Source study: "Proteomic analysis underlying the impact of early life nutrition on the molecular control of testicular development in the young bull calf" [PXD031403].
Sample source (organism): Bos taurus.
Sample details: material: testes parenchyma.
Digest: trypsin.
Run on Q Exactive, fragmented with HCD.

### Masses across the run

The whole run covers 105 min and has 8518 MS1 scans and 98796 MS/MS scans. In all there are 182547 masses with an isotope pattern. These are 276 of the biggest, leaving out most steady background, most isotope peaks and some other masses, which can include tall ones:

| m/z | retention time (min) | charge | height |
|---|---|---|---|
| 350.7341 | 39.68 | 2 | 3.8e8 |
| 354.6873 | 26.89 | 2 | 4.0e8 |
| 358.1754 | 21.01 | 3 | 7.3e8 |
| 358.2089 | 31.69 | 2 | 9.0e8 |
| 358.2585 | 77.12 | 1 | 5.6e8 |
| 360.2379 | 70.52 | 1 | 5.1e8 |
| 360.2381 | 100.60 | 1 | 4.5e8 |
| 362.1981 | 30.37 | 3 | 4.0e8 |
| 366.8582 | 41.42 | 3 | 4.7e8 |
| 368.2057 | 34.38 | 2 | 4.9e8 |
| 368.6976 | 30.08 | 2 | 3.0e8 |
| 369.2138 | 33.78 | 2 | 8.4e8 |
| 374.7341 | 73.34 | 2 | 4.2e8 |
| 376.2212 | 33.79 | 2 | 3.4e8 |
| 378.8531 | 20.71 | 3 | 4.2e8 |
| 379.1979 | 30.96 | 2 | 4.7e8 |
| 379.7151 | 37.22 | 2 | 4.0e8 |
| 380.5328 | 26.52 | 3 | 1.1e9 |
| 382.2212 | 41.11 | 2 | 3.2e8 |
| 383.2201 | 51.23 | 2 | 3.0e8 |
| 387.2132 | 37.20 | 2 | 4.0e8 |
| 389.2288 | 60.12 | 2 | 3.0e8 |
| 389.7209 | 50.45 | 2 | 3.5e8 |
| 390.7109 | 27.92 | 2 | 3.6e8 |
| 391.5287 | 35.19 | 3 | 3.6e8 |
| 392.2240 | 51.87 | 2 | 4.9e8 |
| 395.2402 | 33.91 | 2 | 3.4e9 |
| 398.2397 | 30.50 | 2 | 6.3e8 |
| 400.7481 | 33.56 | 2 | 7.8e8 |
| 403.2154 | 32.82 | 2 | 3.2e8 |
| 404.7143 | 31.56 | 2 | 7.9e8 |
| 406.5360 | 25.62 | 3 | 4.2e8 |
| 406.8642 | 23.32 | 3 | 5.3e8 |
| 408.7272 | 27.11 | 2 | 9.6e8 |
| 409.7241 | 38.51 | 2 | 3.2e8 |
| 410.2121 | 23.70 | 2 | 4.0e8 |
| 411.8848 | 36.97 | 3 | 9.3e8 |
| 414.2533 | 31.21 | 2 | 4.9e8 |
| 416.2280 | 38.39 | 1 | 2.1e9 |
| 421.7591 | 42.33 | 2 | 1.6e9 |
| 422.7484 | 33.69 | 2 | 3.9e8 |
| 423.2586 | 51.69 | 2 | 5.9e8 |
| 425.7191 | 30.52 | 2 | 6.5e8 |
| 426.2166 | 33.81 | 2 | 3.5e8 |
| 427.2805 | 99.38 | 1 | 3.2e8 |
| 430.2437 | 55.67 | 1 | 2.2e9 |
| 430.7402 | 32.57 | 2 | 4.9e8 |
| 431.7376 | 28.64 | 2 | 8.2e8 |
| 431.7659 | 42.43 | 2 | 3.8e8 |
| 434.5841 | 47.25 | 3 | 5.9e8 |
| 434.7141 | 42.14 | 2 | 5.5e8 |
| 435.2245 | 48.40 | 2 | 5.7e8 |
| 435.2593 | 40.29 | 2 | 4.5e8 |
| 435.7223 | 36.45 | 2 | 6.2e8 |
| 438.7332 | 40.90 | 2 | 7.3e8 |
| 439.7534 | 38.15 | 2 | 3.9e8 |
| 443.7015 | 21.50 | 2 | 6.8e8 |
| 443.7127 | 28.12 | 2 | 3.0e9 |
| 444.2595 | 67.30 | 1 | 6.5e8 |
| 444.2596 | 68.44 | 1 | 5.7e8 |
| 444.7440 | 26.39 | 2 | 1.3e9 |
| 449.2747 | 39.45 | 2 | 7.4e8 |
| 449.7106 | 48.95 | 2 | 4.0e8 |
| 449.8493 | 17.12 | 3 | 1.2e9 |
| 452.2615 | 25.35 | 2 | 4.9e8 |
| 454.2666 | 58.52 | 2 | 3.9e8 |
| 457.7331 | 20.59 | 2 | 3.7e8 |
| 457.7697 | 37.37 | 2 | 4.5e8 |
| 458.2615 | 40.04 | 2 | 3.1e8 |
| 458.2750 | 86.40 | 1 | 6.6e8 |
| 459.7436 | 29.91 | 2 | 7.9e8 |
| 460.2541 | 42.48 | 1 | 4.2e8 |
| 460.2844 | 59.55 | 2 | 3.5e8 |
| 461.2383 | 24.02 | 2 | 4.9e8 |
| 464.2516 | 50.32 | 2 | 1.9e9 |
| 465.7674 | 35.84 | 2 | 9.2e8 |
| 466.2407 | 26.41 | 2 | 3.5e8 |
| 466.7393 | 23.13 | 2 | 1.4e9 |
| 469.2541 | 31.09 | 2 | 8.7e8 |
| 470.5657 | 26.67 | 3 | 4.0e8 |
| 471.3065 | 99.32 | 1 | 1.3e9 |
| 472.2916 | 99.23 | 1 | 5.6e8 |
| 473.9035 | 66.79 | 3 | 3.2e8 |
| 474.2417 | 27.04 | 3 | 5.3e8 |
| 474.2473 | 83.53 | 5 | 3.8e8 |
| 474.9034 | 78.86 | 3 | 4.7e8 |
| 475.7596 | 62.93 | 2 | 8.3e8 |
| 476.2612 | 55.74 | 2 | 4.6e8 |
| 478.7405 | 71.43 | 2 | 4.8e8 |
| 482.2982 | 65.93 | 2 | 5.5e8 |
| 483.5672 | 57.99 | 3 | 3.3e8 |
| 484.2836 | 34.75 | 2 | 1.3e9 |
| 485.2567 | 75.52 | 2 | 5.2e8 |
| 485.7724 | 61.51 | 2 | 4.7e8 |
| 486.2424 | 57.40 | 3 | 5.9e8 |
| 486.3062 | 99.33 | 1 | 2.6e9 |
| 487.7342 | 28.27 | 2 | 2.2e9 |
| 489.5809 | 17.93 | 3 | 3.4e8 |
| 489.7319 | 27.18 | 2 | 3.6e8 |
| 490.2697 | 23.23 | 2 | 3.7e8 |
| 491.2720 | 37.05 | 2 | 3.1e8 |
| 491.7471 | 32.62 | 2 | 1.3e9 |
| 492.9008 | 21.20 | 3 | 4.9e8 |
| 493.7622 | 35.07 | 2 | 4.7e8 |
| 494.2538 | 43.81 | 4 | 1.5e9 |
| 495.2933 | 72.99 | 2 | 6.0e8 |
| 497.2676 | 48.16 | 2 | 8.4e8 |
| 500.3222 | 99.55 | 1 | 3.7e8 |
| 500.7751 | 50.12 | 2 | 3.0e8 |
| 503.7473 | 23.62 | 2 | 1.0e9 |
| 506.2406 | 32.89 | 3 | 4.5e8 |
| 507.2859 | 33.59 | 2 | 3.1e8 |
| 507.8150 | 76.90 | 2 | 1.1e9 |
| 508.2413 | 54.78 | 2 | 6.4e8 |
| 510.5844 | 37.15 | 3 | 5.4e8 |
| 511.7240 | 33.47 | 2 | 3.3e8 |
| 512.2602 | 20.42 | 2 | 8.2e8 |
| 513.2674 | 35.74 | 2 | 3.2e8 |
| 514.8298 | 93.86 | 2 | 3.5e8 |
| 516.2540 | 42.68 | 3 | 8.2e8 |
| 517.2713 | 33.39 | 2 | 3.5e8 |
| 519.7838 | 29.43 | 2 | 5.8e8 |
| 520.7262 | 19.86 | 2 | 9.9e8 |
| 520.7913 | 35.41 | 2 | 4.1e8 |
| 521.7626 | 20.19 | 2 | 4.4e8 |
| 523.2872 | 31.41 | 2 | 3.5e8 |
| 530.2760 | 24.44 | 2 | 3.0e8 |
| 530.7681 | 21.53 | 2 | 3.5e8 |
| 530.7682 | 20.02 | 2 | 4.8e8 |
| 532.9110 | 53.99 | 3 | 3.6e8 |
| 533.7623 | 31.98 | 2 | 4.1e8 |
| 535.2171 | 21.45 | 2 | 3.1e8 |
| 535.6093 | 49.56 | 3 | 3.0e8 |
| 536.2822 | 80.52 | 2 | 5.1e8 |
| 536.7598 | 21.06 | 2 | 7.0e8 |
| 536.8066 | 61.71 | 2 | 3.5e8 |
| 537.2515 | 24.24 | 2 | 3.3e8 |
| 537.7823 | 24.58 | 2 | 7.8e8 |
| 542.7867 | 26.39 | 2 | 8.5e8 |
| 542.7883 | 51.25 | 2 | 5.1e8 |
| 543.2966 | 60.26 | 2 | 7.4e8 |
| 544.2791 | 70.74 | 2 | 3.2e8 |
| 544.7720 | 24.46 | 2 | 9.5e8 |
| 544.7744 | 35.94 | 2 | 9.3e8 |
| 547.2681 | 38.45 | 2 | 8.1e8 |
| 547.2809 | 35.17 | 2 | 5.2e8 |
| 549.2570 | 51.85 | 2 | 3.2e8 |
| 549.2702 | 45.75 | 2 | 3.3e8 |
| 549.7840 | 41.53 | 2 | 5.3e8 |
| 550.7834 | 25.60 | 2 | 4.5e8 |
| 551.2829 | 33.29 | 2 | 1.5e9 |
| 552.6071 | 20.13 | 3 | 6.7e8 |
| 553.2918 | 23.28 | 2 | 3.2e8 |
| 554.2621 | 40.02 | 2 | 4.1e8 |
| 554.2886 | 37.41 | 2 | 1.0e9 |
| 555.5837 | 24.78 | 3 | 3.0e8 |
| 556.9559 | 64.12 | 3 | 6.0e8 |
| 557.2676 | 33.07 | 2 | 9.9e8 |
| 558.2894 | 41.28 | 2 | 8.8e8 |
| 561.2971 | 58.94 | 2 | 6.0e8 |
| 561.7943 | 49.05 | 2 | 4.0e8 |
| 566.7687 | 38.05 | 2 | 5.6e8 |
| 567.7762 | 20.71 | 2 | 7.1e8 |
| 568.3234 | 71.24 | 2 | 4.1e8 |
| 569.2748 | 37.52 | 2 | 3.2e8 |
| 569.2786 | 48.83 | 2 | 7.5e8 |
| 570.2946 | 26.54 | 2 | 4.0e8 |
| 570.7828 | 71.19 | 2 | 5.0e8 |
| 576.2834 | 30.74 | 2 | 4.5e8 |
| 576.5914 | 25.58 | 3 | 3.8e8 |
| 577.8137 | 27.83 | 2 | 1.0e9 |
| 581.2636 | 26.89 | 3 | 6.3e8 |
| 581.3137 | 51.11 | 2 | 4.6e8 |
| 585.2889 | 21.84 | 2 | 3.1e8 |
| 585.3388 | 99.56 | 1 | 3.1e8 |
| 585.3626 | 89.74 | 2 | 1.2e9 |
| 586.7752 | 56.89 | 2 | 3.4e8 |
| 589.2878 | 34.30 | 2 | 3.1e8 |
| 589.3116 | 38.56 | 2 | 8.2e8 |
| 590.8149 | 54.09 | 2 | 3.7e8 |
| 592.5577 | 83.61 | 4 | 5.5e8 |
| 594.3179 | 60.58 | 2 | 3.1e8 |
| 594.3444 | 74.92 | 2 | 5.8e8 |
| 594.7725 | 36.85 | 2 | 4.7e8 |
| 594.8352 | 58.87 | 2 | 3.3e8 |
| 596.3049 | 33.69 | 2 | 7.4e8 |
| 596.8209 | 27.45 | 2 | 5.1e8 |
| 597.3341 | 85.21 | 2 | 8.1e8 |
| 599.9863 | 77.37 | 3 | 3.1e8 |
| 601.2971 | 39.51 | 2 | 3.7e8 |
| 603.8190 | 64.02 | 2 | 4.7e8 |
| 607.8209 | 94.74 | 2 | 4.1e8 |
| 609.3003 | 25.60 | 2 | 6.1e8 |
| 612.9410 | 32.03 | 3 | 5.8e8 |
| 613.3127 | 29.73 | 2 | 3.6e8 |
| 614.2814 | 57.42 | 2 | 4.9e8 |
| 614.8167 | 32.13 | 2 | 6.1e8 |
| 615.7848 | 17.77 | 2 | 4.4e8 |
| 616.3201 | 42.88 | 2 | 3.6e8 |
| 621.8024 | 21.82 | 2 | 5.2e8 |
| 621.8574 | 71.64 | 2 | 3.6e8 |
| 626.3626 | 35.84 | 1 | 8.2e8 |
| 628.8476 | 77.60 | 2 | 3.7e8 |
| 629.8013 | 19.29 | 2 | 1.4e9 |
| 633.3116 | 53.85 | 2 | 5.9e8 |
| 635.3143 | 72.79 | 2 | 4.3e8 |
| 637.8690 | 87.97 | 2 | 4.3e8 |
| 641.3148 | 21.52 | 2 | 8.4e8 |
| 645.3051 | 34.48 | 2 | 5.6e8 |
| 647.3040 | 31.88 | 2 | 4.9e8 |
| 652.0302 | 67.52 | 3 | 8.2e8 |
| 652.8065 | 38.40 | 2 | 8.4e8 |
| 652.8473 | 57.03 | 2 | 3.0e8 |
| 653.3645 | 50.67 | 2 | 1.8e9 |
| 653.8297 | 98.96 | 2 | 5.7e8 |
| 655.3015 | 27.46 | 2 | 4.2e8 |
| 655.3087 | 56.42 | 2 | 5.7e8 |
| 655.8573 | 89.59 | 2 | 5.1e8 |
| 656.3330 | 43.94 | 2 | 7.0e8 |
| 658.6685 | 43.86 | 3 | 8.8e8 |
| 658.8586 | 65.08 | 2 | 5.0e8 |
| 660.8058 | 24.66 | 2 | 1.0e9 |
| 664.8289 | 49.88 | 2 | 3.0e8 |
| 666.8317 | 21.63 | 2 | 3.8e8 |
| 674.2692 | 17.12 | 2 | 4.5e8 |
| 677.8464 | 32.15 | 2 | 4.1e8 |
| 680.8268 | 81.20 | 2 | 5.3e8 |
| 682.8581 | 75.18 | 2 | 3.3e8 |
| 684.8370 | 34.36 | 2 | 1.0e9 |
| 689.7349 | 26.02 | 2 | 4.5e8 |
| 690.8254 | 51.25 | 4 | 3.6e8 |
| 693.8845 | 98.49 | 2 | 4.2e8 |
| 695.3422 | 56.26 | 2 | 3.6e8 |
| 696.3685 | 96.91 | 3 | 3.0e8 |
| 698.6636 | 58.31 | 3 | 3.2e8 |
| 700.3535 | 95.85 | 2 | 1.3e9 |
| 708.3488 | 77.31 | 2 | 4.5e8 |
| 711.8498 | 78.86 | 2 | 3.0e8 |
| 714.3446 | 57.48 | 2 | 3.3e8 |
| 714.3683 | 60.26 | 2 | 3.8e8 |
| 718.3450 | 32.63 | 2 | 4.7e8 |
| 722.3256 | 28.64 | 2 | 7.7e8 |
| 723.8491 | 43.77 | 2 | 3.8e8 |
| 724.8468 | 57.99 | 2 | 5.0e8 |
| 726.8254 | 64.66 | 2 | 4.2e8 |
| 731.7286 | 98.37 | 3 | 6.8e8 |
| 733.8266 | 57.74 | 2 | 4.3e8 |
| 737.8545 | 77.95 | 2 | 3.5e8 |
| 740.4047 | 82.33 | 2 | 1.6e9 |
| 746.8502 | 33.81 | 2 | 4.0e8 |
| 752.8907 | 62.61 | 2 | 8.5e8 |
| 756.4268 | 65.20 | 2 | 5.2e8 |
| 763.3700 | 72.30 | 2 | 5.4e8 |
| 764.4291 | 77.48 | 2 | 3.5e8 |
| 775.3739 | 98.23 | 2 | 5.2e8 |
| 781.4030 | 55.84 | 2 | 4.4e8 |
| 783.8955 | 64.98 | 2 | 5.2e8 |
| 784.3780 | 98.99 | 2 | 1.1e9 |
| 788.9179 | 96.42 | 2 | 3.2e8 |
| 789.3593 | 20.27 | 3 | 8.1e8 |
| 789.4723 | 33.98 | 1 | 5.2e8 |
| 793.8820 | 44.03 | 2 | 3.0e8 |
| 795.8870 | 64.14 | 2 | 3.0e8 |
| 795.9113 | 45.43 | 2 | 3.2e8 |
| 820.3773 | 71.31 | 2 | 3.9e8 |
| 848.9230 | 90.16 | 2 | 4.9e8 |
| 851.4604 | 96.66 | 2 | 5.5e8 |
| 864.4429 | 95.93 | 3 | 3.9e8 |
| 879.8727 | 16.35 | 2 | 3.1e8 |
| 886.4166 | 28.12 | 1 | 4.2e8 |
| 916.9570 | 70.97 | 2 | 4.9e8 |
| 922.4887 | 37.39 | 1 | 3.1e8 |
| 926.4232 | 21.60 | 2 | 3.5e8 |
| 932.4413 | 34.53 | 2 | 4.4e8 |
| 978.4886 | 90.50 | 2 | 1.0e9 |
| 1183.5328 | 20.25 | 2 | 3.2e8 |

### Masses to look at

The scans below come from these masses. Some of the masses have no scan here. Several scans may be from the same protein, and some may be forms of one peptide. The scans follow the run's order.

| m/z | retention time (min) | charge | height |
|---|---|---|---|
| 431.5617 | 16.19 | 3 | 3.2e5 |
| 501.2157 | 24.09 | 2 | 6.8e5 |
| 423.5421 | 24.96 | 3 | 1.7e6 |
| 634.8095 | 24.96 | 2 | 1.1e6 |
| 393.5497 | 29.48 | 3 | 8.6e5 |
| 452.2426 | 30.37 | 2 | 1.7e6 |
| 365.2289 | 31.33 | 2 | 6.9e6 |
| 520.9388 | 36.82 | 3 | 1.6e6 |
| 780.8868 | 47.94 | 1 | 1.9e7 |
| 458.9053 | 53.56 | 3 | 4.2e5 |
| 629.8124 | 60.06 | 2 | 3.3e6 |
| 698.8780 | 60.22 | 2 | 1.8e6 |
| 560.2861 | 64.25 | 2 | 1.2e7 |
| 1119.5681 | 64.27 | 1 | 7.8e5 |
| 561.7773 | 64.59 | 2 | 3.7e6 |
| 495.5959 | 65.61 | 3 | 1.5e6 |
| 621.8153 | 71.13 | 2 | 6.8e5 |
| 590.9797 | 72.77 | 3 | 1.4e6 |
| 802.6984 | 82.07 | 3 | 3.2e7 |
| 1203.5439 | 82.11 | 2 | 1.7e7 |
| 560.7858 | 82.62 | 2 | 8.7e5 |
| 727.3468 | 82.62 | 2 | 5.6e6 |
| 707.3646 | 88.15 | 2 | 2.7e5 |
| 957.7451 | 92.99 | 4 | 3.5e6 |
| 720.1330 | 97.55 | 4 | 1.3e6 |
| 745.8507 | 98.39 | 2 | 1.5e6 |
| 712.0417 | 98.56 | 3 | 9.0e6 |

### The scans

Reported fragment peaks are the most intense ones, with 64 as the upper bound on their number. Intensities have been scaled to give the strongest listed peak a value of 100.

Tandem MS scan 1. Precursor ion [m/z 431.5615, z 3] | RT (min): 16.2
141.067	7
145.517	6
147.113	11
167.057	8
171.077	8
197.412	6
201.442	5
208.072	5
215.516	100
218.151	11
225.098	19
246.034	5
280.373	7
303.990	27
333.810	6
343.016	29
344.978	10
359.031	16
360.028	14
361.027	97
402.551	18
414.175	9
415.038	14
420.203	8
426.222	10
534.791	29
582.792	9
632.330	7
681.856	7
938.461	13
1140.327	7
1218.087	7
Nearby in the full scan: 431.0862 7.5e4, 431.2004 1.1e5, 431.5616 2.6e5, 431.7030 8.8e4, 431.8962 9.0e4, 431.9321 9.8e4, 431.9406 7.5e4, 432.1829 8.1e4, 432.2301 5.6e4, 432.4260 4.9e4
Ion assignments: 147.11: y1; 218.15: y2; 534.79: y9^2; 402.55: y10^3; 225.10: b2; 420.20: b7^2; 938.46: b8
Candidate: SHIRTDEVHAK
Match confidence: 0.99
Source protein: ATP-dependent RNA helicase DDX1 (DDX1, Q0IIK5)

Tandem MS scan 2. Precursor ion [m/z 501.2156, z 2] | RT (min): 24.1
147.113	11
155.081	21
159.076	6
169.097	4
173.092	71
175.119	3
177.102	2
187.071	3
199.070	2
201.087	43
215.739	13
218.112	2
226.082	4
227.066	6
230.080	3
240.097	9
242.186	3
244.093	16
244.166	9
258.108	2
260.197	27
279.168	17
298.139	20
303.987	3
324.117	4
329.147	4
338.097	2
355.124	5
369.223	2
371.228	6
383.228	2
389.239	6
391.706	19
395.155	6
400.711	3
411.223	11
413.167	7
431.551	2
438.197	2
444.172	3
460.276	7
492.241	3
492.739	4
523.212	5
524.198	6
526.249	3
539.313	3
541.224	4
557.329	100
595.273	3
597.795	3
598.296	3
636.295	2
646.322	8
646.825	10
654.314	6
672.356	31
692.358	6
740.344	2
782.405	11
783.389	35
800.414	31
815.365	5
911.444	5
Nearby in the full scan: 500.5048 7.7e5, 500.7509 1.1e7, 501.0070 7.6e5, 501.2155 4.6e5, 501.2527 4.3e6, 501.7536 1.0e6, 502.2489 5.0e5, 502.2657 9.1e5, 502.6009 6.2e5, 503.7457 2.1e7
Ion assignments: 147.11: y1; 595.27: y5; 298.14: y5^2; 815.37: y7; 187.07: b2; 244.09: b3; 226.08: b3-H2O; 159.08: a2
Candidate: DAGYSTEMK
Match confidence: 0.90
Source protein: Mitochondrial enolase superfamily member 1 (ENOSF1, Q2KIA9)

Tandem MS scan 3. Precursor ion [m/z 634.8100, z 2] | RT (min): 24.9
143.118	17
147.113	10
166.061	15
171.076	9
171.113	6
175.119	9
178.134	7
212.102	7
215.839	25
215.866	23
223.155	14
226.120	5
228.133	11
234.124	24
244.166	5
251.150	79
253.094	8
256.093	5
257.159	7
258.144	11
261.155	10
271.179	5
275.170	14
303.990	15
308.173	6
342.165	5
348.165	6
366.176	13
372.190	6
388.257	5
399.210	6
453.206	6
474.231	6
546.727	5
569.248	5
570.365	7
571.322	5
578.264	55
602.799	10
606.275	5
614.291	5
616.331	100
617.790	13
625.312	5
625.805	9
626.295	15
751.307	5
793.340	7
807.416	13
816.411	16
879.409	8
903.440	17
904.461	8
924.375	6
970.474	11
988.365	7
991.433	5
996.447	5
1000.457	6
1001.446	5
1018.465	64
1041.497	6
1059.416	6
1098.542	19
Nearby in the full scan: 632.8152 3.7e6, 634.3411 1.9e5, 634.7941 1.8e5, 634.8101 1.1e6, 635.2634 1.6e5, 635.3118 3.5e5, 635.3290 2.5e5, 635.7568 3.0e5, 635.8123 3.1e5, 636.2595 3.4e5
Ion assignments: 147.11: y1; 261.16: y2; 606.28: y5; 816.41: y7; 903.44: y8; 1018.47: y9; 578.26: y10^2; 251.15: b2; 366.18: b3; 453.21: b4; 879.41: b8; 372.19: y3-H2O; 1000.46: y9-H2O; 1001.45: y9-NH3; 348.17: b3-H2O; 223.16: a2; 625.81: p-H2O^2; 626.30: p-NH3^2; 253.09: internal HD
Candidate: LHDSPLTDENK
Match confidence: 0.99
Source protein: N-alpha-acetyltransferase 15, NatA auxiliary subunit (NAA15, A0AAA9RY84)

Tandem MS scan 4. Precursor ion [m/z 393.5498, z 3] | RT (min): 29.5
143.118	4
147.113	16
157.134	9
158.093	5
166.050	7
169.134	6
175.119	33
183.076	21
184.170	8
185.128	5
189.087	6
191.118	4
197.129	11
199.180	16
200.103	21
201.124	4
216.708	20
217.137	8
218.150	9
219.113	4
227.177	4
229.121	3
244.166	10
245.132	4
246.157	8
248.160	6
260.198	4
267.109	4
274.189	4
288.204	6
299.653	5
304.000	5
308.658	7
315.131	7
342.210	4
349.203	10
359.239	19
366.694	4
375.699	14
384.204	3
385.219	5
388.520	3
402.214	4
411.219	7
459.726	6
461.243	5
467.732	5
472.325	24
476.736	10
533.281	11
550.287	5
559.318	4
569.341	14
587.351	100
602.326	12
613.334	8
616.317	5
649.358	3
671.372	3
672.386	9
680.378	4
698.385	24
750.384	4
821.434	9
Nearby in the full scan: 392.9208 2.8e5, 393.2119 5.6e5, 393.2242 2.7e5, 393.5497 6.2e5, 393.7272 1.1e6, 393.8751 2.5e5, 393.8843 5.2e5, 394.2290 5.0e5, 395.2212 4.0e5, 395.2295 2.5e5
Ion assignments: 147.11: y1; 248.16: y2; 385.22: y3; 613.33: y5; 750.38: y6; 375.70: y6^2; 821.43: y7; 411.22: y7^2; 476.74: y8^2; 533.28: y9^2; 227.18: b2; 366.69: y6-H2O^2; 402.21: y7-H2O^2; 467.73: y8-H2O^2; 199.18: a2
Candidate: ILMAHDIHTK
Match confidence: 0.99
Source protein: N-acetyltaurine hydrolase (PTER, A6QLJ8)

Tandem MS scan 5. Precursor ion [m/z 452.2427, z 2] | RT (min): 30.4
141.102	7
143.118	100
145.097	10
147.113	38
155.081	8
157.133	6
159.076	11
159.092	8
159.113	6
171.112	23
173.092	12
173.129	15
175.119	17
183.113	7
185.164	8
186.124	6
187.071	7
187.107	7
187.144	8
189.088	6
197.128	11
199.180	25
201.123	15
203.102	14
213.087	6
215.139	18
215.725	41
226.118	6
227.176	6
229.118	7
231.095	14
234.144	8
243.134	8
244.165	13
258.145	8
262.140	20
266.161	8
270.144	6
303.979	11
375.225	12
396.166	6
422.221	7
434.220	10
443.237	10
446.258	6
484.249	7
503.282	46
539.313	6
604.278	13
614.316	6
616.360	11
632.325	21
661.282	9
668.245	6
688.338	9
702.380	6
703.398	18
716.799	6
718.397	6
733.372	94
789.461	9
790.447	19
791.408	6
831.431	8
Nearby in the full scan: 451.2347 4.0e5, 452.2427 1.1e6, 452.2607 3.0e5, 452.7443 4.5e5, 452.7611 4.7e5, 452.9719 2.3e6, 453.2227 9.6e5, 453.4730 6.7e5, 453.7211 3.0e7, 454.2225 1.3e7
Ion assignments: 147.11: y1; 262.14: y2; 375.23: y3; 446.26: y4; 503.28: y5; 632.33: y6; 733.37: y7; 171.11: b2; 614.32: y6-H2O; 143.12: a2; 244.17: a3; 443.24: p-H2O^2; 159.08: internal EG-CO; 187.07: internal EG; 187.14: internal IT-CO; 197.13: internal IT-H2O; 201.12: internal LD-CO; 215.14: internal IT; 229.12: internal LD
Candidate: GITEGALDK
Match confidence: 0.99
Source protein: N-acetyltaurine hydrolase (PTER, A6QLJ8)

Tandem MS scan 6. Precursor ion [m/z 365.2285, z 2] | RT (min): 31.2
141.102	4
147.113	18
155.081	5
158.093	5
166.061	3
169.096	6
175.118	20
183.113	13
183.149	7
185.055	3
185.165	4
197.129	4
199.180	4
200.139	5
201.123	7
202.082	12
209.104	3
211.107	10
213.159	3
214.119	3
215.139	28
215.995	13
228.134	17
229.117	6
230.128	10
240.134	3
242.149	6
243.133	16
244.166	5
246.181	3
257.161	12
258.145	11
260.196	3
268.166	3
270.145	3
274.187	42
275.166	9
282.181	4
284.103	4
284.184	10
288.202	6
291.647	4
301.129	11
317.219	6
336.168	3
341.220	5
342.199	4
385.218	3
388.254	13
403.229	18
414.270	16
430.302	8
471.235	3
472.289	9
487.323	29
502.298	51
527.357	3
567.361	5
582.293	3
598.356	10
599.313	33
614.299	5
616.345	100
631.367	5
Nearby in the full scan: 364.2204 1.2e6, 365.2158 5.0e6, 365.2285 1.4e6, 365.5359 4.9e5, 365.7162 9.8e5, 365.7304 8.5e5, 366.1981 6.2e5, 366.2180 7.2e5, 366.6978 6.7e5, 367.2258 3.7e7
Ion assignments: 147.11: y1; 388.25: y4; 487.32: y5; 244.17: y5^2; 243.13: b2; 342.20: b3; 257.16: y3-H2O; 258.15: y3-NH3; 215.14: a2
Candidate: ELVLAGK
Match confidence: 0.60
Lower-ranked matches: EIVIAGK, probability 0.30
Mass alone cannot separate the I and L versions.
Source protein: Dynactin subunit 4 (DCTN4, A0A3Q1MH34)

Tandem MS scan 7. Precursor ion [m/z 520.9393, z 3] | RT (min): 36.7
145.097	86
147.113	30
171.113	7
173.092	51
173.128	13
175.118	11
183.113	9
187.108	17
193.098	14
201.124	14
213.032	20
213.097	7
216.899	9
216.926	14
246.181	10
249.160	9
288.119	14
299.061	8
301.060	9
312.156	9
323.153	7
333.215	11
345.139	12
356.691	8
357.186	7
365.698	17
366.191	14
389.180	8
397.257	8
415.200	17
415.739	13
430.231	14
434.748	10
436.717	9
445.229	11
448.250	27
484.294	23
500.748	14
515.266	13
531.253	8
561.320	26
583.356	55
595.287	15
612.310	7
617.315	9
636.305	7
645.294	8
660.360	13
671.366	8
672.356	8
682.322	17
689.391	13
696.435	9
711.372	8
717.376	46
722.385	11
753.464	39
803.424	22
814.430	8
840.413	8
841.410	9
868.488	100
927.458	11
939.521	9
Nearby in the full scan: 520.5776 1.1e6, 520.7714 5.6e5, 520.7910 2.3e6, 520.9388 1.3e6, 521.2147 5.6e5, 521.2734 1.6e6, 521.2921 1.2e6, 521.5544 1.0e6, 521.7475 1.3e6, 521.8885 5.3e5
Ion assignments: 147.11: y1; 246.18: y2; 333.22: y3; 561.32: y5; 689.39: y6; 803.42: y7; 645.29: b5; 323.15: b5^2; 436.72: b7^2; 500.75: b8^2; 430.23: y4-H2O; 671.37: y6-H2O; 672.36: y6-NH3; 389.18: b3-H2O; 193.10: a2; 515.27: p-NH3^3
Candidate: GYK[Carboxymethyl]HTLNQIDSVK
Match confidence: 0.70
Lower-ranked matches: other, probability 0.30
Source protein: Alpha-2-HS-glycoprotein (AHSG, P12763), if the peptide is right

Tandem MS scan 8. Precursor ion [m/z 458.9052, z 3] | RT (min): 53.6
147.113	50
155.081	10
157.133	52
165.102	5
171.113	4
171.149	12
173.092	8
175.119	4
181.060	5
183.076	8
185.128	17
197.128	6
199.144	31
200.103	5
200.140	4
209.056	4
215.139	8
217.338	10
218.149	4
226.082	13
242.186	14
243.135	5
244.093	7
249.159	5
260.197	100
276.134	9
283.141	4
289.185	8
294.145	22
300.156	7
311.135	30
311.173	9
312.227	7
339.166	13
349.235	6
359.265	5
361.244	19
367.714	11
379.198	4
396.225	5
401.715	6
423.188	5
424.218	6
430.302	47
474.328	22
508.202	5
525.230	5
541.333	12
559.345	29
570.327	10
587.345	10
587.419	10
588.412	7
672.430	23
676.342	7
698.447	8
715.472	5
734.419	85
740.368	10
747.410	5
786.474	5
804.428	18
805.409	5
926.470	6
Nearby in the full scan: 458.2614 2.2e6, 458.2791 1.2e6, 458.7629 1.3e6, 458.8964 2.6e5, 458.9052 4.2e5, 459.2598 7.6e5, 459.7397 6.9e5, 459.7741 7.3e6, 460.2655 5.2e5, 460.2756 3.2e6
Ion assignments: 175.12: y1; 740.37: y6; 926.47: y8; 173.09: b2; 155.08: b2-H2O
Candidate: ATYLSVADEHLR
Match confidence: 0.70
Lower-ranked matches: DLNMDNIVAEIK, probability 0.10; other, probability 0.20
More than one peptide fits the precursor and some of the fragments.
Source protein: Protein tweety homolog (TTYH2, A7YWH0), if the peptide is right

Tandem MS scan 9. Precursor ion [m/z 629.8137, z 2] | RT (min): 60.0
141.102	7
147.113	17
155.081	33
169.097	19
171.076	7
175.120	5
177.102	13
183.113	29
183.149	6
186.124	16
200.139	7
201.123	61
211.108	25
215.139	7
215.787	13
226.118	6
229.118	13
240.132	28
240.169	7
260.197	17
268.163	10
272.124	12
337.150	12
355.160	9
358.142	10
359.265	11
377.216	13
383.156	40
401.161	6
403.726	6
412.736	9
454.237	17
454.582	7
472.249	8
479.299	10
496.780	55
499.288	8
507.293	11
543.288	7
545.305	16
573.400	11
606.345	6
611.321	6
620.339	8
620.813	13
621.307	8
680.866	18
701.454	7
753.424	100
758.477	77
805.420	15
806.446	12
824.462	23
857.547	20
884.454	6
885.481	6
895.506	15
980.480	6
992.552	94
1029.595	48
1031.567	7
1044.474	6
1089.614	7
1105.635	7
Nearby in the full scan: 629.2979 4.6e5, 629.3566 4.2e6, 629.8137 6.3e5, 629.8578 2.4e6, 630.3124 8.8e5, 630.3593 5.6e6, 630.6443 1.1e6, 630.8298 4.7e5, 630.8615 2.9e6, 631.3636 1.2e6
Ion assignments: 147.11: y1; 606.35: y6; 884.45: y8; 211.11: b2-NH3; 358.14: b3-NH3; 200.14: a2
Candidate: QVM[Oxidation]MFSATLSK
Match confidence: 0.90
Source protein: Spliceosome RNA helicase DDX39B (DDX39B, Q3T147)
Likely co-fragmented peptide: GPLPAAPLAAPER (2+, m/z 630.36): 155.08: b2; 175.12: y1; 268.16: b3; 472.25: y4; 507.29: b6; 543.29: y5; 753.42: y7; 824.46: y8; 992.55: y10; 1105.64: y11

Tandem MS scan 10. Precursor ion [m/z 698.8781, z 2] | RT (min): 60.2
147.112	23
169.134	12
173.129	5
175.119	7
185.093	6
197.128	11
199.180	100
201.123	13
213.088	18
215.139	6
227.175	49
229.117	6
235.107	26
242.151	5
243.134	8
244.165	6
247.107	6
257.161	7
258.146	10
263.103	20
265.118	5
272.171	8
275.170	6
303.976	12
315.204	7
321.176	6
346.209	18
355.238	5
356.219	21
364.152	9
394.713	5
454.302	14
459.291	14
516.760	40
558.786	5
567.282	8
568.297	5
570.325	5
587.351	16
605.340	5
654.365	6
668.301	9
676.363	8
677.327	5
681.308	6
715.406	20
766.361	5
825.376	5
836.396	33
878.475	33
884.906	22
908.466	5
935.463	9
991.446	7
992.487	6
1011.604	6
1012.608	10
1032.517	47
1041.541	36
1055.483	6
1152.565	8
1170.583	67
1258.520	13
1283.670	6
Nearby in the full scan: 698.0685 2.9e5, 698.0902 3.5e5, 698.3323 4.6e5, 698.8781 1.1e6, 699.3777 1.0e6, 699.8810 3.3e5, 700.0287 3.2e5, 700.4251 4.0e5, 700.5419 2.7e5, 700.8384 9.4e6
Ion assignments: 147.11: y1; 275.17: y2; 346.21: y3; 459.29: y4; 587.35: y5; 715.41: y6; 878.48: y7; 1041.54: y8; 1170.58: y9; 1283.67: y10; 227.18: b2; 356.22: b3; 257.16: y2-H2O; 258.15: y2-NH3; 570.33: y5-NH3; 1152.57: y9-H2O; 199.18: a2; 215.14: internal IE-CO; 242.15: internal QL; 243.13: internal IE
Candidate: LIEYYQQLAQK
Match confidence: 0.99
Source protein: Dynactin subunit 4 (DCTN4, A0A3Q1MH34)
Likely co-fragmented peptide: DFTPVC[Carbamidomethyl]TTELGR (2+, m/z 698.33): 175.12: y1; 263.10: b2; 364.15: b3; 676.36: y6; 836.40: y7; 935.46: y8; 1032.52: y9

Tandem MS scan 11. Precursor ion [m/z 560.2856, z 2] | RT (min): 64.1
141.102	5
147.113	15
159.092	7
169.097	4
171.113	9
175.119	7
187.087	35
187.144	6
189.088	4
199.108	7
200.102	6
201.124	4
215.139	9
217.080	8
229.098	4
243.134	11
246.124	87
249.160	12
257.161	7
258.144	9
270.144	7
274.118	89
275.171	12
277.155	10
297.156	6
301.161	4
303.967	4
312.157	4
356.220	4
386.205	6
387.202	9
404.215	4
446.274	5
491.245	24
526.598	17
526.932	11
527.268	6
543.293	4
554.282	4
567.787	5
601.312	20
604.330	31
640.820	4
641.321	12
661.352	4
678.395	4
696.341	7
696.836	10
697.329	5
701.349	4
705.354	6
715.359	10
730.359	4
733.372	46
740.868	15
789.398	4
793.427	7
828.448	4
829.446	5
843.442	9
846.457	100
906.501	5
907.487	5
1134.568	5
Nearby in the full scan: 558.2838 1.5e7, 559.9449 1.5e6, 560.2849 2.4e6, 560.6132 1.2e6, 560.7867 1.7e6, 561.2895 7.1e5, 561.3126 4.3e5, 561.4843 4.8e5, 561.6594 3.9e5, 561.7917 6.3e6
Ion assignments: 147.11: y1; 275.17: y2; 404.22: y3; 491.25: y4; 246.12: y4^2; 604.33: y5; 733.37: y6; 846.46: y7; 274.12: b2; 387.20: b3; 257.16: y2-H2O; 258.14: y2-NH3; 386.21: y3-H2O; 715.36: y6-H2O; 828.45: y7-H2O; 189.09: internal SE-CO; 201.12: internal LS; 215.14: internal LE-CO; 217.08: internal SE; 243.13: internal LE; 356.22: internal LEL; 159.09: immonium W
Candidate: SWLELSEQK
Match confidence: 0.99
Source protein: Cystatin-9 (CST9, Q29RH0)

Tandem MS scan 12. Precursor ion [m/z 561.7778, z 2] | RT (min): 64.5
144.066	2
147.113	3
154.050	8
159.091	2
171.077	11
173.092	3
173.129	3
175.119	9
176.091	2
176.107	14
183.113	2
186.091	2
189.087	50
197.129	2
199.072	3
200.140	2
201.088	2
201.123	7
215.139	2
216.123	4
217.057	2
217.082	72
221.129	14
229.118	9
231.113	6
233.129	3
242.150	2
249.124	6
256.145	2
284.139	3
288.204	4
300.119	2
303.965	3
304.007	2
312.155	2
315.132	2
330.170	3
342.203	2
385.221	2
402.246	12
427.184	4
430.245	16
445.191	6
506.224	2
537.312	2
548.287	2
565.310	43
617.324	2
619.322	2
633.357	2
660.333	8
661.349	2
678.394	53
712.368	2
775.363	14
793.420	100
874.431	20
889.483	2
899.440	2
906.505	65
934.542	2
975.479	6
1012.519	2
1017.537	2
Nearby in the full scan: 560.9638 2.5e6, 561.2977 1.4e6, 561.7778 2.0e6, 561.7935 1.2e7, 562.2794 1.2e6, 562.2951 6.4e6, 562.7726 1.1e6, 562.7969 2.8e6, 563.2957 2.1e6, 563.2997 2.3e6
Ion assignments: 147.11: y1; 430.25: y3; 660.33: y5; 775.36: y6; 874.43: y7; 975.48: y8; 249.12: b2; 231.11: b2-H2O; 221.13: a2; 159.09: immonium W
Candidate: FTVDTEPWK
Match confidence: 0.99
Source protein: Cystatin-9 (CST9, Q29RH0)

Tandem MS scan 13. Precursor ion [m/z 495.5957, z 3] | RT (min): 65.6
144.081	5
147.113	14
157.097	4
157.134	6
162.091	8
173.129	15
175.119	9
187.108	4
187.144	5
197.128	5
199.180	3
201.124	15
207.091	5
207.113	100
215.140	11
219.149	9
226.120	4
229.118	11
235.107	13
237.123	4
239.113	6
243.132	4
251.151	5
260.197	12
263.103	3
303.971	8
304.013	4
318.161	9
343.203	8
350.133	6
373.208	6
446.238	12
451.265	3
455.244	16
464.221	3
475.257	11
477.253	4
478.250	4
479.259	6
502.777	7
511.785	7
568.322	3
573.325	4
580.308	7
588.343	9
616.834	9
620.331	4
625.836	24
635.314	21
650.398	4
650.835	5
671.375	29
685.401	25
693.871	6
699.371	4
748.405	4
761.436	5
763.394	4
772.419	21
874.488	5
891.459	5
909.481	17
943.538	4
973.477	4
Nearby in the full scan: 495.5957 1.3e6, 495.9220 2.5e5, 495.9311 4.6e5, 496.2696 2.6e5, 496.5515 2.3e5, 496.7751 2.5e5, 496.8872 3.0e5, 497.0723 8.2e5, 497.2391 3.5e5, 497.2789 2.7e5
Ion assignments: 147.11: y1; 260.20: y2; 671.38: y6; 772.42: y7; 909.48: y8; 455.24: y8^2; 511.79: y9^2; 568.32: y10^2; 625.84: y11^2; 699.37: y12^2; 235.11: b2; 350.13: b3; 891.46: y8-H2O; 446.24: y8-H2O^2; 502.78: y9-H2O^2; 616.83: y11-H2O^2; 207.11: a2; 201.12: internal DL-CO; 215.14: internal EL-CO; 226.12: internal PQ; 229.12: internal DL; 239.11: internal HT; 243.13: internal EL; 251.15: internal IH; 263.10: internal FD; 464.22: internal HTPQ; 479.26: internal DLIH
Candidate: SFDLIHTPQGELK
Match confidence: 0.99
Source protein: WD repeat-containing protein 3 (WDR3, E1BM03)

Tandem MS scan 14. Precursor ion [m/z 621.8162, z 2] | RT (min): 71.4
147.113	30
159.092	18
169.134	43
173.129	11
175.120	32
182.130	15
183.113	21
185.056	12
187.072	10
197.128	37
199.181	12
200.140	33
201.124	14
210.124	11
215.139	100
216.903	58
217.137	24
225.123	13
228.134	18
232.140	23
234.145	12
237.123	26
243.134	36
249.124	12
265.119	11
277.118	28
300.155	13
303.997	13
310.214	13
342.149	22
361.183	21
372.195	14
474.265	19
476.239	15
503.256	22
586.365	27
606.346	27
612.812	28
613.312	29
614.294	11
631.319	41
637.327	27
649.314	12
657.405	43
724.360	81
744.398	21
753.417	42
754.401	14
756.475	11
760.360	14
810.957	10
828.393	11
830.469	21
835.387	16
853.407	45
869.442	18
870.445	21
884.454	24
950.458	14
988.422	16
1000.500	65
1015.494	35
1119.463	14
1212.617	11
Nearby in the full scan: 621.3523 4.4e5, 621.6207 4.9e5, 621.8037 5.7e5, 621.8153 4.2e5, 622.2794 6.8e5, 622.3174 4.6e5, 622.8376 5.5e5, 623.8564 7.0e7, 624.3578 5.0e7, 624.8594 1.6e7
Against scan 9, this peptide measures about 16.00 Da lighter. The peaks in common include that scan's y1, y6 and y8.
Ion assignments: 147.11: y1; 234.15: y2; 606.35: y6; 753.42: y7; 884.45: y8; 1015.49: y9; 228.13: b2; 210.12: b2-H2O; 342.15: b3-NH3; 200.14: a2; 612.81: p-H2O^2; 613.31: p-H2O^2 iso1
Candidate: QVMMFSATLSK
Match confidence: 0.99
Source protein: Spliceosome RNA helicase DDX39B (DDX39B, Q3T147)
Likely co-fragmented peptide: ELFESYIEGR (2+, m/z 621.80): 175.12: y1; 232.14: y2; 243.13: b2; 361.18: y3; 474.27: y4; 637.33: y5; 724.36: y6; 853.41: y7

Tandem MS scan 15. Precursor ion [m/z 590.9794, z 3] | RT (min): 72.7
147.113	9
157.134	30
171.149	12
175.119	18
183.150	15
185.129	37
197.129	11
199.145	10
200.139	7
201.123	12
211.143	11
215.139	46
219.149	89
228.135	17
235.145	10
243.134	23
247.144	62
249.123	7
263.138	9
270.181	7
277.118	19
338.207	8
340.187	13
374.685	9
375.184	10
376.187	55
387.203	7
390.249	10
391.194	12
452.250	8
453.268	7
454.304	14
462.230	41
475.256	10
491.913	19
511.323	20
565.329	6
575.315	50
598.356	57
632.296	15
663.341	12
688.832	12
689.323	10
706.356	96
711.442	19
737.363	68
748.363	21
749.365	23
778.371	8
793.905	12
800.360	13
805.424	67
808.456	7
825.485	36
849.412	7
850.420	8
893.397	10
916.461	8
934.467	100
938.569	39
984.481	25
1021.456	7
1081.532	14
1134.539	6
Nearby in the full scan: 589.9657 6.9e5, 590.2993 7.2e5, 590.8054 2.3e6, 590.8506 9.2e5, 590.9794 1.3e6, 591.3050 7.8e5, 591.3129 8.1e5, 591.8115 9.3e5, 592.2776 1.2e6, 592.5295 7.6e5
Ion assignments: 147.11: y1; 390.25: y3; 663.34: y6; 778.37: y7; 893.40: y8; 1021.46: y9; 1134.54: y10; 632.30: y11^2; 688.83: y12^2; 737.36: y13^2; 491.91: y13^3; 793.91: y14^2; 185.13: b2; 157.13: a2
Candidate: ALLPLELQDDGTDSRK
Match confidence: 0.99
Source protein: Vacuolar protein sorting-associated protein 72 homolog (VPS72, Q5E9F6)
Likely co-fragmented peptide: VFEVMLATDR (2+, m/z 590.80): 175.12: y1; 247.14: b2; 376.19: b3; 391.19: y3; 462.23: y4; 475.26: b4; 575.32: y5; 706.36: y6; 805.42: y7; 934.47: y8; 1081.53: y9

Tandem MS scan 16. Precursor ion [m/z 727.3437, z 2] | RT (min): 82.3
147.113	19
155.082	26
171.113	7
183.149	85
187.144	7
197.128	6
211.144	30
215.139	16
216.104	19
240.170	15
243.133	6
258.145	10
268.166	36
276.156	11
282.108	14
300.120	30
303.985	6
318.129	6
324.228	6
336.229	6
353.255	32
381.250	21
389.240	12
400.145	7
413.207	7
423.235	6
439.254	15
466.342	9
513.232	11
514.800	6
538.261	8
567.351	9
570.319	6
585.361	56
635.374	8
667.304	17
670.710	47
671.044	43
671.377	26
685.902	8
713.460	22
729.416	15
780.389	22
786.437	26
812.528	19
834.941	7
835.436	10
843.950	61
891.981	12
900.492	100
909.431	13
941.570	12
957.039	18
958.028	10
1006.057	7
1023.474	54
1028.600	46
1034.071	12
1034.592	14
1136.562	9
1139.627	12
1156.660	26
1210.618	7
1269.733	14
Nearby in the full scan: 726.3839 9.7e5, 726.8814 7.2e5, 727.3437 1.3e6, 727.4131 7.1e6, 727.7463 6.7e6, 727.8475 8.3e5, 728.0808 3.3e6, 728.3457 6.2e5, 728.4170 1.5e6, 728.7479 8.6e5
Ion assignments: 423.24: y3; 538.26: y4; 667.30: y5; 780.39: y6; 909.43: y7; 1023.47: y8; 1136.56: y9; 318.13: b3; 300.12: b3-H2O; 413.21: b4-H2O
Candidate: DTTINEIEDTFR
Match confidence: 0.90
Source protein: V-type proton ATPase subunit F (ATP6V1F, Q28029)
Likely co-fragmented peptide: IGPILDNSTLQSEVKPVLEK (3+, m/z 727.41): 147.11: y1; 171.11: b2; 268.17: b3; 276.16: y2; 381.25: b4; 389.24: y3; 585.36: y5; 713.46: y6; 812.53: y7; 941.57: y8; 1028.60: y9; 1156.66: y10; 1269.73: y11

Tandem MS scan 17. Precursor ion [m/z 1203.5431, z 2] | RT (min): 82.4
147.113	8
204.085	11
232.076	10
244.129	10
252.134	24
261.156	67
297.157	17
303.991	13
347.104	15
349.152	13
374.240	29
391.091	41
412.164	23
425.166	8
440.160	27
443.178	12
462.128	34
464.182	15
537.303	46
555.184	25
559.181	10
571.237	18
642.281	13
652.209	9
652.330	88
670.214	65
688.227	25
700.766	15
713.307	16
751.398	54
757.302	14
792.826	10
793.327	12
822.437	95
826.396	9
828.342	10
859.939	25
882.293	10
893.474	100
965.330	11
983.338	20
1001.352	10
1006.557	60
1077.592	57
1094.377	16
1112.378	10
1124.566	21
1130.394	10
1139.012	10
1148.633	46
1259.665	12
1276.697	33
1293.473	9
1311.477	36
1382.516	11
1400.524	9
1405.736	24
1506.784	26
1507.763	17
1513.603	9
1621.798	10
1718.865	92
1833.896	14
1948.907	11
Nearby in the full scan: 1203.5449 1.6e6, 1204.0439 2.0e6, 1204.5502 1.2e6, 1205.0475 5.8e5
Ion assignments: 147.11: y1; 261.16: y2; 374.24: y3; 537.30: y4; 652.33: y5; 751.40: y6; 822.44: y7; 893.47: y8; 1006.56: y9; 1077.59: y10; 1148.63: y11; 1276.70: y12; 1405.74: y13; 1506.78: y14; 1621.80: y15; 1718.87: y16; 859.94: y16^2; 1833.90: y17; 1948.91: y18; 1139.01: y21^2; 688.23: b6; 1001.35: b9; 1130.39: b10; 1400.52: b13; 1513.60: b14; 244.13: y2-NH3; 1259.67: y12-NH3; 440.16: b4-H2O; 555.18: b5-H2O; 670.21: b6-H2O; 882.29: b8-H2O; 983.34: b9-H2O; 1112.38: b10-H2O; 1311.48: b12-H2O; 1382.52: b13-H2O; 232.08: internal AC[Carbamidomethyl]; 347.10: internal AC[Carbamidomethyl]D; 391.09: internal C[Carbamidomethyl]DD; 443.18: internal PDTE; 462.13: internal AC[Carbamidomethyl]DD; 559.18: internal PAC[Carbamidomethyl]DD; 571.24: internal PDTEQ
Candidate: EPAC[Carbamidomethyl]DDPDTEQAALAAVDYINK
Match confidence: 0.99
Source protein: Alpha-2-HS-glycoprotein (AHSG, P12763)

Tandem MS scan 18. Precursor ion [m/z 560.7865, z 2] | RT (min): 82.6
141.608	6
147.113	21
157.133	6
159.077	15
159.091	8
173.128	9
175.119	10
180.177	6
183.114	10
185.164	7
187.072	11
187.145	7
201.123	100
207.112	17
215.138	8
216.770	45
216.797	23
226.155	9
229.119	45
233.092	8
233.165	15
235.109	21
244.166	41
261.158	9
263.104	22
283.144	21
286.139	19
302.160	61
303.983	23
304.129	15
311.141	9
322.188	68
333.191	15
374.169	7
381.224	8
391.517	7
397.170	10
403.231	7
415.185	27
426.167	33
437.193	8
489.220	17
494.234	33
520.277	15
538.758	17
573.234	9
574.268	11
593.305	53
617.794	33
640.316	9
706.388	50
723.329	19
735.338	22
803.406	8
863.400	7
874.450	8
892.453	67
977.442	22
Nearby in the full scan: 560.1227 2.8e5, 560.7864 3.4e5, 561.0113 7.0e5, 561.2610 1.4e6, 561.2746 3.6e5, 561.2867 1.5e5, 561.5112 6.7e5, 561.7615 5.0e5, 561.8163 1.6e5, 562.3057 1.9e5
Ion assignments: 175.12: y1; 322.19: y2; 494.23: y4; 593.31: y5; 706.39: y6; 892.45: y8; 229.12: b2; 286.14: b3; 415.19: b4; 874.45: y8-H2O; 397.17: b4-H2O; 201.12: a2; 159.08: internal GE-CO; 187.07: internal GE; 235.11: internal DF-CO; 263.10: internal DF
Candidate: DLGEIVGDFR
Match confidence: 0.99
Source protein: Mitochondrial enolase superfamily member 1 (ENOSF1, Q2KIA9)

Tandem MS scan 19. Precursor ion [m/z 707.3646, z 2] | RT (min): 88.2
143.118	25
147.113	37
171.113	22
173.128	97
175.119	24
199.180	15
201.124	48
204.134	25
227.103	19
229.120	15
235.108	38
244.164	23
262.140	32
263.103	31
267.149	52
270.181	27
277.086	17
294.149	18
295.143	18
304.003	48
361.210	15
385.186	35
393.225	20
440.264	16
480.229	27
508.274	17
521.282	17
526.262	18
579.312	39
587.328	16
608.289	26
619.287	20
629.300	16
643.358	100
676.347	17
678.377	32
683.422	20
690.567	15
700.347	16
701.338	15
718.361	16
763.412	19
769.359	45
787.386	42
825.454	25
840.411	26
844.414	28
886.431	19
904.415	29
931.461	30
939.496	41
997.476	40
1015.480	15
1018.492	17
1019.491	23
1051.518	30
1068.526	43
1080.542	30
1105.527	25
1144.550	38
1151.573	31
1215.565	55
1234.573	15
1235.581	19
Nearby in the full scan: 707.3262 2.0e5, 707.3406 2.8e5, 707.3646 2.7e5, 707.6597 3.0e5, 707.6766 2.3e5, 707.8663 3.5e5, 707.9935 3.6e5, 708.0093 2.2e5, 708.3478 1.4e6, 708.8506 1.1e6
Ion assignments: 175.12: y1; 393.23: y3; 521.28: y4; 763.41: y6; 997.48: y8; 1144.55: y9; 171.11: b2; 270.18: b3; 1080.54: y9-CH4SO; 143.12: a2
Candidate: GLVFSM[Oxidation]ELQFAR
Match confidence: 0.90
Source protein: Cystatin-9 (CST9, Q29RH0)
Likely co-fragmented peptide: HTFSGVASVESSSGEAFHVGK (3+, m/z 707.34): 147.11: y1; 204.13: y2; 440.26: y4; 587.33: y5; 629.30: b6; 931.46: y9; 1015.48: b10; 1018.49: y10; 1105.53: y11; 1234.57: y12

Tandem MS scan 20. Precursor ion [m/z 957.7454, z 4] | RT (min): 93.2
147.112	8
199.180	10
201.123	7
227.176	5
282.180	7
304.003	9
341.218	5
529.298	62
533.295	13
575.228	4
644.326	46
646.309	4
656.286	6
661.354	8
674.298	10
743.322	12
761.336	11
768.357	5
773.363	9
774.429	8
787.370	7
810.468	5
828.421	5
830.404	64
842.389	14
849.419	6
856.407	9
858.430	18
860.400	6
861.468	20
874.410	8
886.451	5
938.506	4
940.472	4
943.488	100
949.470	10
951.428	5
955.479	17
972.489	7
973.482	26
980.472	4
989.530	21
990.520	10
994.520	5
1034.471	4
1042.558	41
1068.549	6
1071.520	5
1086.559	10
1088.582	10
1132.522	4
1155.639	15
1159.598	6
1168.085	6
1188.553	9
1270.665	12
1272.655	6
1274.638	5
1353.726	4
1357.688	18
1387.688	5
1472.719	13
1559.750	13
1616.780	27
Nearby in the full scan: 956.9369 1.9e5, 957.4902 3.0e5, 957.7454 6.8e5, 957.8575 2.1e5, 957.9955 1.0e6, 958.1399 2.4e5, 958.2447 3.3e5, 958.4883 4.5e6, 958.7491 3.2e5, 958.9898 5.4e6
Ion assignments: 147.11: y1; 533.30: y5; 661.35: y6; 774.43: y7; 861.47: y8; 989.53: y9; 1088.58: y10; 227.18: b2; 810.47: b8; 644.33: y6-NH3; 972.49: y9-NH3; 980.47: y18-NH3^2; 1159.60: b21-NH3^2; 199.18: a2; 341.22: internal IGAV
Candidate: IIGAVDQIQLTQAQLEERQAEM[Oxidation]EGAVQSIQGELSK isolated at M+1
Match confidence: 0.90
Source protein: Caveolae associated protein 1 (CAVIN1, E1BNE7)

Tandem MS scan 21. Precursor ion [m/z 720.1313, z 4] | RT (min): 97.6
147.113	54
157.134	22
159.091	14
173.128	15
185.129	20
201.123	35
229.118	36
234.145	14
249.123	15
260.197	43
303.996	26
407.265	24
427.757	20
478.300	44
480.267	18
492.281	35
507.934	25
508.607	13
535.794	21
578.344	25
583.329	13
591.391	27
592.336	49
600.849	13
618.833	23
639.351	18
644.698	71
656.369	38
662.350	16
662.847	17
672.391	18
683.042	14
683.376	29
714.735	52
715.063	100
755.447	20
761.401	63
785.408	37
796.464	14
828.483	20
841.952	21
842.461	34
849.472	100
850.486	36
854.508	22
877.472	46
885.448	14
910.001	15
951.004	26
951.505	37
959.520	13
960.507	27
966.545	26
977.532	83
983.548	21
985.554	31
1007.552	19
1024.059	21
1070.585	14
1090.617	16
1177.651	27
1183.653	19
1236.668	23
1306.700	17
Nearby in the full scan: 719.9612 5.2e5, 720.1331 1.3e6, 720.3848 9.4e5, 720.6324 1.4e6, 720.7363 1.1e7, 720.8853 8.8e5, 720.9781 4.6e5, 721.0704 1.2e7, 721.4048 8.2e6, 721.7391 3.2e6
Ion assignments: 147.11: y1; 234.15: y2; 683.38: y7; 796.46: y8; 1236.67: y12; 618.83: y12^2; 662.35: y13^2; 761.40: y15^2; 507.93: y15^3; 185.13: b2; 985.55: b8; 201.12: y4-NH3^2; 1007.55: y10-NH3; 157.13: a2; 639.35: internal PLWIE; 159.09: immonium W; 662.85: y13^2 iso1
Candidate: LAEFKPLWIEEPTSPDDILGHAAISK
Match confidence: 0.90
Source protein: Mitochondrial enolase superfamily member 1 (ENOSF1, Q2KIA9)
Likely co-fragmented peptide: LDLERKVESLQEEIAFLK (3+, m/z 720.74): 229.12: b2; 260.20: y2; 407.27: y3; 478.30: y4; 591.39: y5; 849.47: y7; 854.51: b7; 977.53: y8; 983.55: b8; 1070.59: b9; 1090.62: y9; 1177.65: y10

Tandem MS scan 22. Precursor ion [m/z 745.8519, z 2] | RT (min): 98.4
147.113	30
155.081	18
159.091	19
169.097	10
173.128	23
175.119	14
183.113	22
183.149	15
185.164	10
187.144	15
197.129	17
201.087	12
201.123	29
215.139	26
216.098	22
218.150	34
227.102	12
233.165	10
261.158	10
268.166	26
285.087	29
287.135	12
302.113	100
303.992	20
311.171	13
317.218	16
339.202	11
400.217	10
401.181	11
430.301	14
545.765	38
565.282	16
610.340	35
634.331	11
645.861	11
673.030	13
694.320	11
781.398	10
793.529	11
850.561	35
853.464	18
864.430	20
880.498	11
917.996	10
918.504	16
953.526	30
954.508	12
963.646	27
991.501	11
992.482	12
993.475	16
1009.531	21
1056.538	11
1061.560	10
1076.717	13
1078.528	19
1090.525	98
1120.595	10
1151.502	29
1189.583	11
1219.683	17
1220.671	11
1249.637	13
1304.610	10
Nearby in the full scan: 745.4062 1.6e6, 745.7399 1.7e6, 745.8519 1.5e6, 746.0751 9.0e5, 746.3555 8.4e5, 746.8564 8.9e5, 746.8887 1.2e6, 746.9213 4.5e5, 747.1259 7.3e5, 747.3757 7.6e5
Ion assignments: 147.11: y1; 565.28: y4; 694.32: y5; 864.43: y7; 993.48: y8; 1090.53: y9; 545.77: y9^2; 1189.58: y10; 1304.61: y11; 302.11: b2; 401.18: b3; 159.09: immonium W
Candidate: WDVPEAVEWMTK
Match confidence: 0.99
Source protein: Mitochondrial enolase superfamily member 1 (ENOSF1, Q2KIA9)
Likely co-fragmented peptide: ISQAEEEDQQLLGHLLLVAK (3+, m/z 745.41): 201.12: b2; 218.15: y2; 317.22: y3; 400.22: b4; 430.30: y4; 793.53: y7; 1076.72: y10

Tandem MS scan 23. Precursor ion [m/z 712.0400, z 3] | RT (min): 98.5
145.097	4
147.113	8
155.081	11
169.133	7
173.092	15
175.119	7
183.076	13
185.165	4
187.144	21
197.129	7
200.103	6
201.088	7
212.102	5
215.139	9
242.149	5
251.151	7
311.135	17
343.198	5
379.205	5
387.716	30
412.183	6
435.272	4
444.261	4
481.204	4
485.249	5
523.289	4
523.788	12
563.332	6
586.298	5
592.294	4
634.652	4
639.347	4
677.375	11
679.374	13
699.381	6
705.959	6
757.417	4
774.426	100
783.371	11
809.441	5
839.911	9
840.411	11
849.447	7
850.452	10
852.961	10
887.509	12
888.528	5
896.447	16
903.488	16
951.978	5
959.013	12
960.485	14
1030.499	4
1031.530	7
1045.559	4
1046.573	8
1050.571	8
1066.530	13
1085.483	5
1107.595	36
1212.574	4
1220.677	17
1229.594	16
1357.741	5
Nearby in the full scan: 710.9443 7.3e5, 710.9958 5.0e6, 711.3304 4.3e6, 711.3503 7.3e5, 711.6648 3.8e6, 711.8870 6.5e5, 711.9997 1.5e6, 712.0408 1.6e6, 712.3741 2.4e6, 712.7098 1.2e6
Ion assignments: 175.12: y1; 435.27: y3; 563.33: y4; 677.38: y5; 774.43: y6; 387.72: y6^2; 887.51: y7; 444.26: y7^2; 1050.57: y8; 1107.60: y9; 1220.68: y10; 1357.74: y11; 679.37: y11^2; 809.44: y13^2; 852.96: y14^2; 903.49: y15^2; 201.09: b2; 379.21: y6-NH3^2; 959.01: y16-NH3^2; 183.08: b2-H2O; 311.14: b3-H2O; 412.18: b4-H2O; 1066.53: b10-H2O; 1229.59: b11-H2O; 173.09: a2; 200.10: internal AQ; 212.10: internal PN; 242.15: internal QL; 251.15: internal LH; 485.25: internal SFLH
Candidate: EAQTSFLHLGYLPNQLFR
Match confidence: 0.99
Source protein: ATP-dependent RNA helicase DDX1 (DDX1, Q0IIK5)

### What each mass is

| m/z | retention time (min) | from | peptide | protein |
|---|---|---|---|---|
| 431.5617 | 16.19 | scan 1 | SHIRTDEVHAK | DDX1 |
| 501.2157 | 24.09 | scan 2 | DAGYSTEMK | ENOSF1 |
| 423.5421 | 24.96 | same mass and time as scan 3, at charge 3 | LHDSPLTDENK | NAA15 |
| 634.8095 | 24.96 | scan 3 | LHDSPLTDENK | NAA15 |
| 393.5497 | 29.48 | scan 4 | ILMAHDIHTK | PTER |
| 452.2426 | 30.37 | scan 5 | GITEGALDK | PTER |
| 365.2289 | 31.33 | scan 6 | ELVLAGK (I or L uncertain) | DCTN4 |
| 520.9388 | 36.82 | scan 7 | GYK[Carboxymethyl]HTLNQIDSVK (uncertain) | AHSG, if the peptide is right |
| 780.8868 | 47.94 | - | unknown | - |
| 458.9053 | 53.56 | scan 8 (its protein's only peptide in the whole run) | ATYLSVADEHLR (uncertain) | TTYH2, if the peptide is right (rests on one peptide) |
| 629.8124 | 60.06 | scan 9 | QVM[Oxidation]MFSATLSK | DDX39B |
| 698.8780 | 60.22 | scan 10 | LIEYYQQLAQK | DCTN4 |
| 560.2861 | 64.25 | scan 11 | SWLELSEQK | CST9 |
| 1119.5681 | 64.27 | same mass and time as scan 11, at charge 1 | SWLELSEQK | CST9 |
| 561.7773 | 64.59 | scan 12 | FTVDTEPWK | CST9 |
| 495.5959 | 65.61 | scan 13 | SFDLIHTPQGELK | WDR3 |
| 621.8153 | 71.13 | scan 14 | QVMMFSATLSK | DDX39B |
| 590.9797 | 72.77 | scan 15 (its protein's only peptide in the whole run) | ALLPLELQDDGTDSRK | VPS72 (rests on one peptide) |
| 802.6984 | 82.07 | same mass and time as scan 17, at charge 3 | EPAC[Carbamidomethyl]DDPDTEQAALAAVDYINK | AHSG |
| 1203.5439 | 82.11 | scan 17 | EPAC[Carbamidomethyl]DDPDTEQAALAAVDYINK | AHSG |
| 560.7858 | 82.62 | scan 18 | DLGEIVGDFR | ENOSF1 |
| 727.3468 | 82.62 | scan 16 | DTTINEIEDTFR | ATP6V1F |
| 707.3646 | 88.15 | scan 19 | GLVFSM[Oxidation]ELQFAR | CST9 |
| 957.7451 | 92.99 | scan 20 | IIGAVDQIQLTQAQLEERQAEM[Oxidation]EGAVQSIQGELSK isolated at M+1 | CAVIN1 |
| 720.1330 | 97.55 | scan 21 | LAEFKPLWIEEPTSPDDILGHAAISK | ENOSF1 |
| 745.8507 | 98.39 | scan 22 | WDVPEAVEWMTK | ENOSF1 |
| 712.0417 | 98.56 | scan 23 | EAQTSFLHLGYLPNQLFR | DDX1 |

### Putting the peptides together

- Scans 1 and 23: 2 peptides of ATP-dependent RNA helicase DDX1 (DDX1, Q0IIK5). These scans cover residues 462-472 and 721-738 of its 740 residues.
- Scans 2, 18, 21 and 22: 4 peptides of Mitochondrial enolase superfamily member 1 (ENOSF1, Q2KIA9). These scans cover residues 80-89, 255-292 and 411-419 of its 443 residues.
- Scans 4 and 5: 2 peptides of N-acetyltaurine hydrolase (PTER, A6QLJ8). These scans cover residues 293-302 and 328-336 of its 349 residues.
- Scans 6 and 10: 2 peptides of Dynactin subunit 4 (DCTN4, A0A3Q1MH34). These scans cover residues 147-157 and 364-370 of its 460 residues.
- Scans 11, 12 and 19: 3 peptides of Cystatin-9 (CST9, Q29RH0). These scans cover residues 77-85, 89-100 and 129-137 of its 153 residues.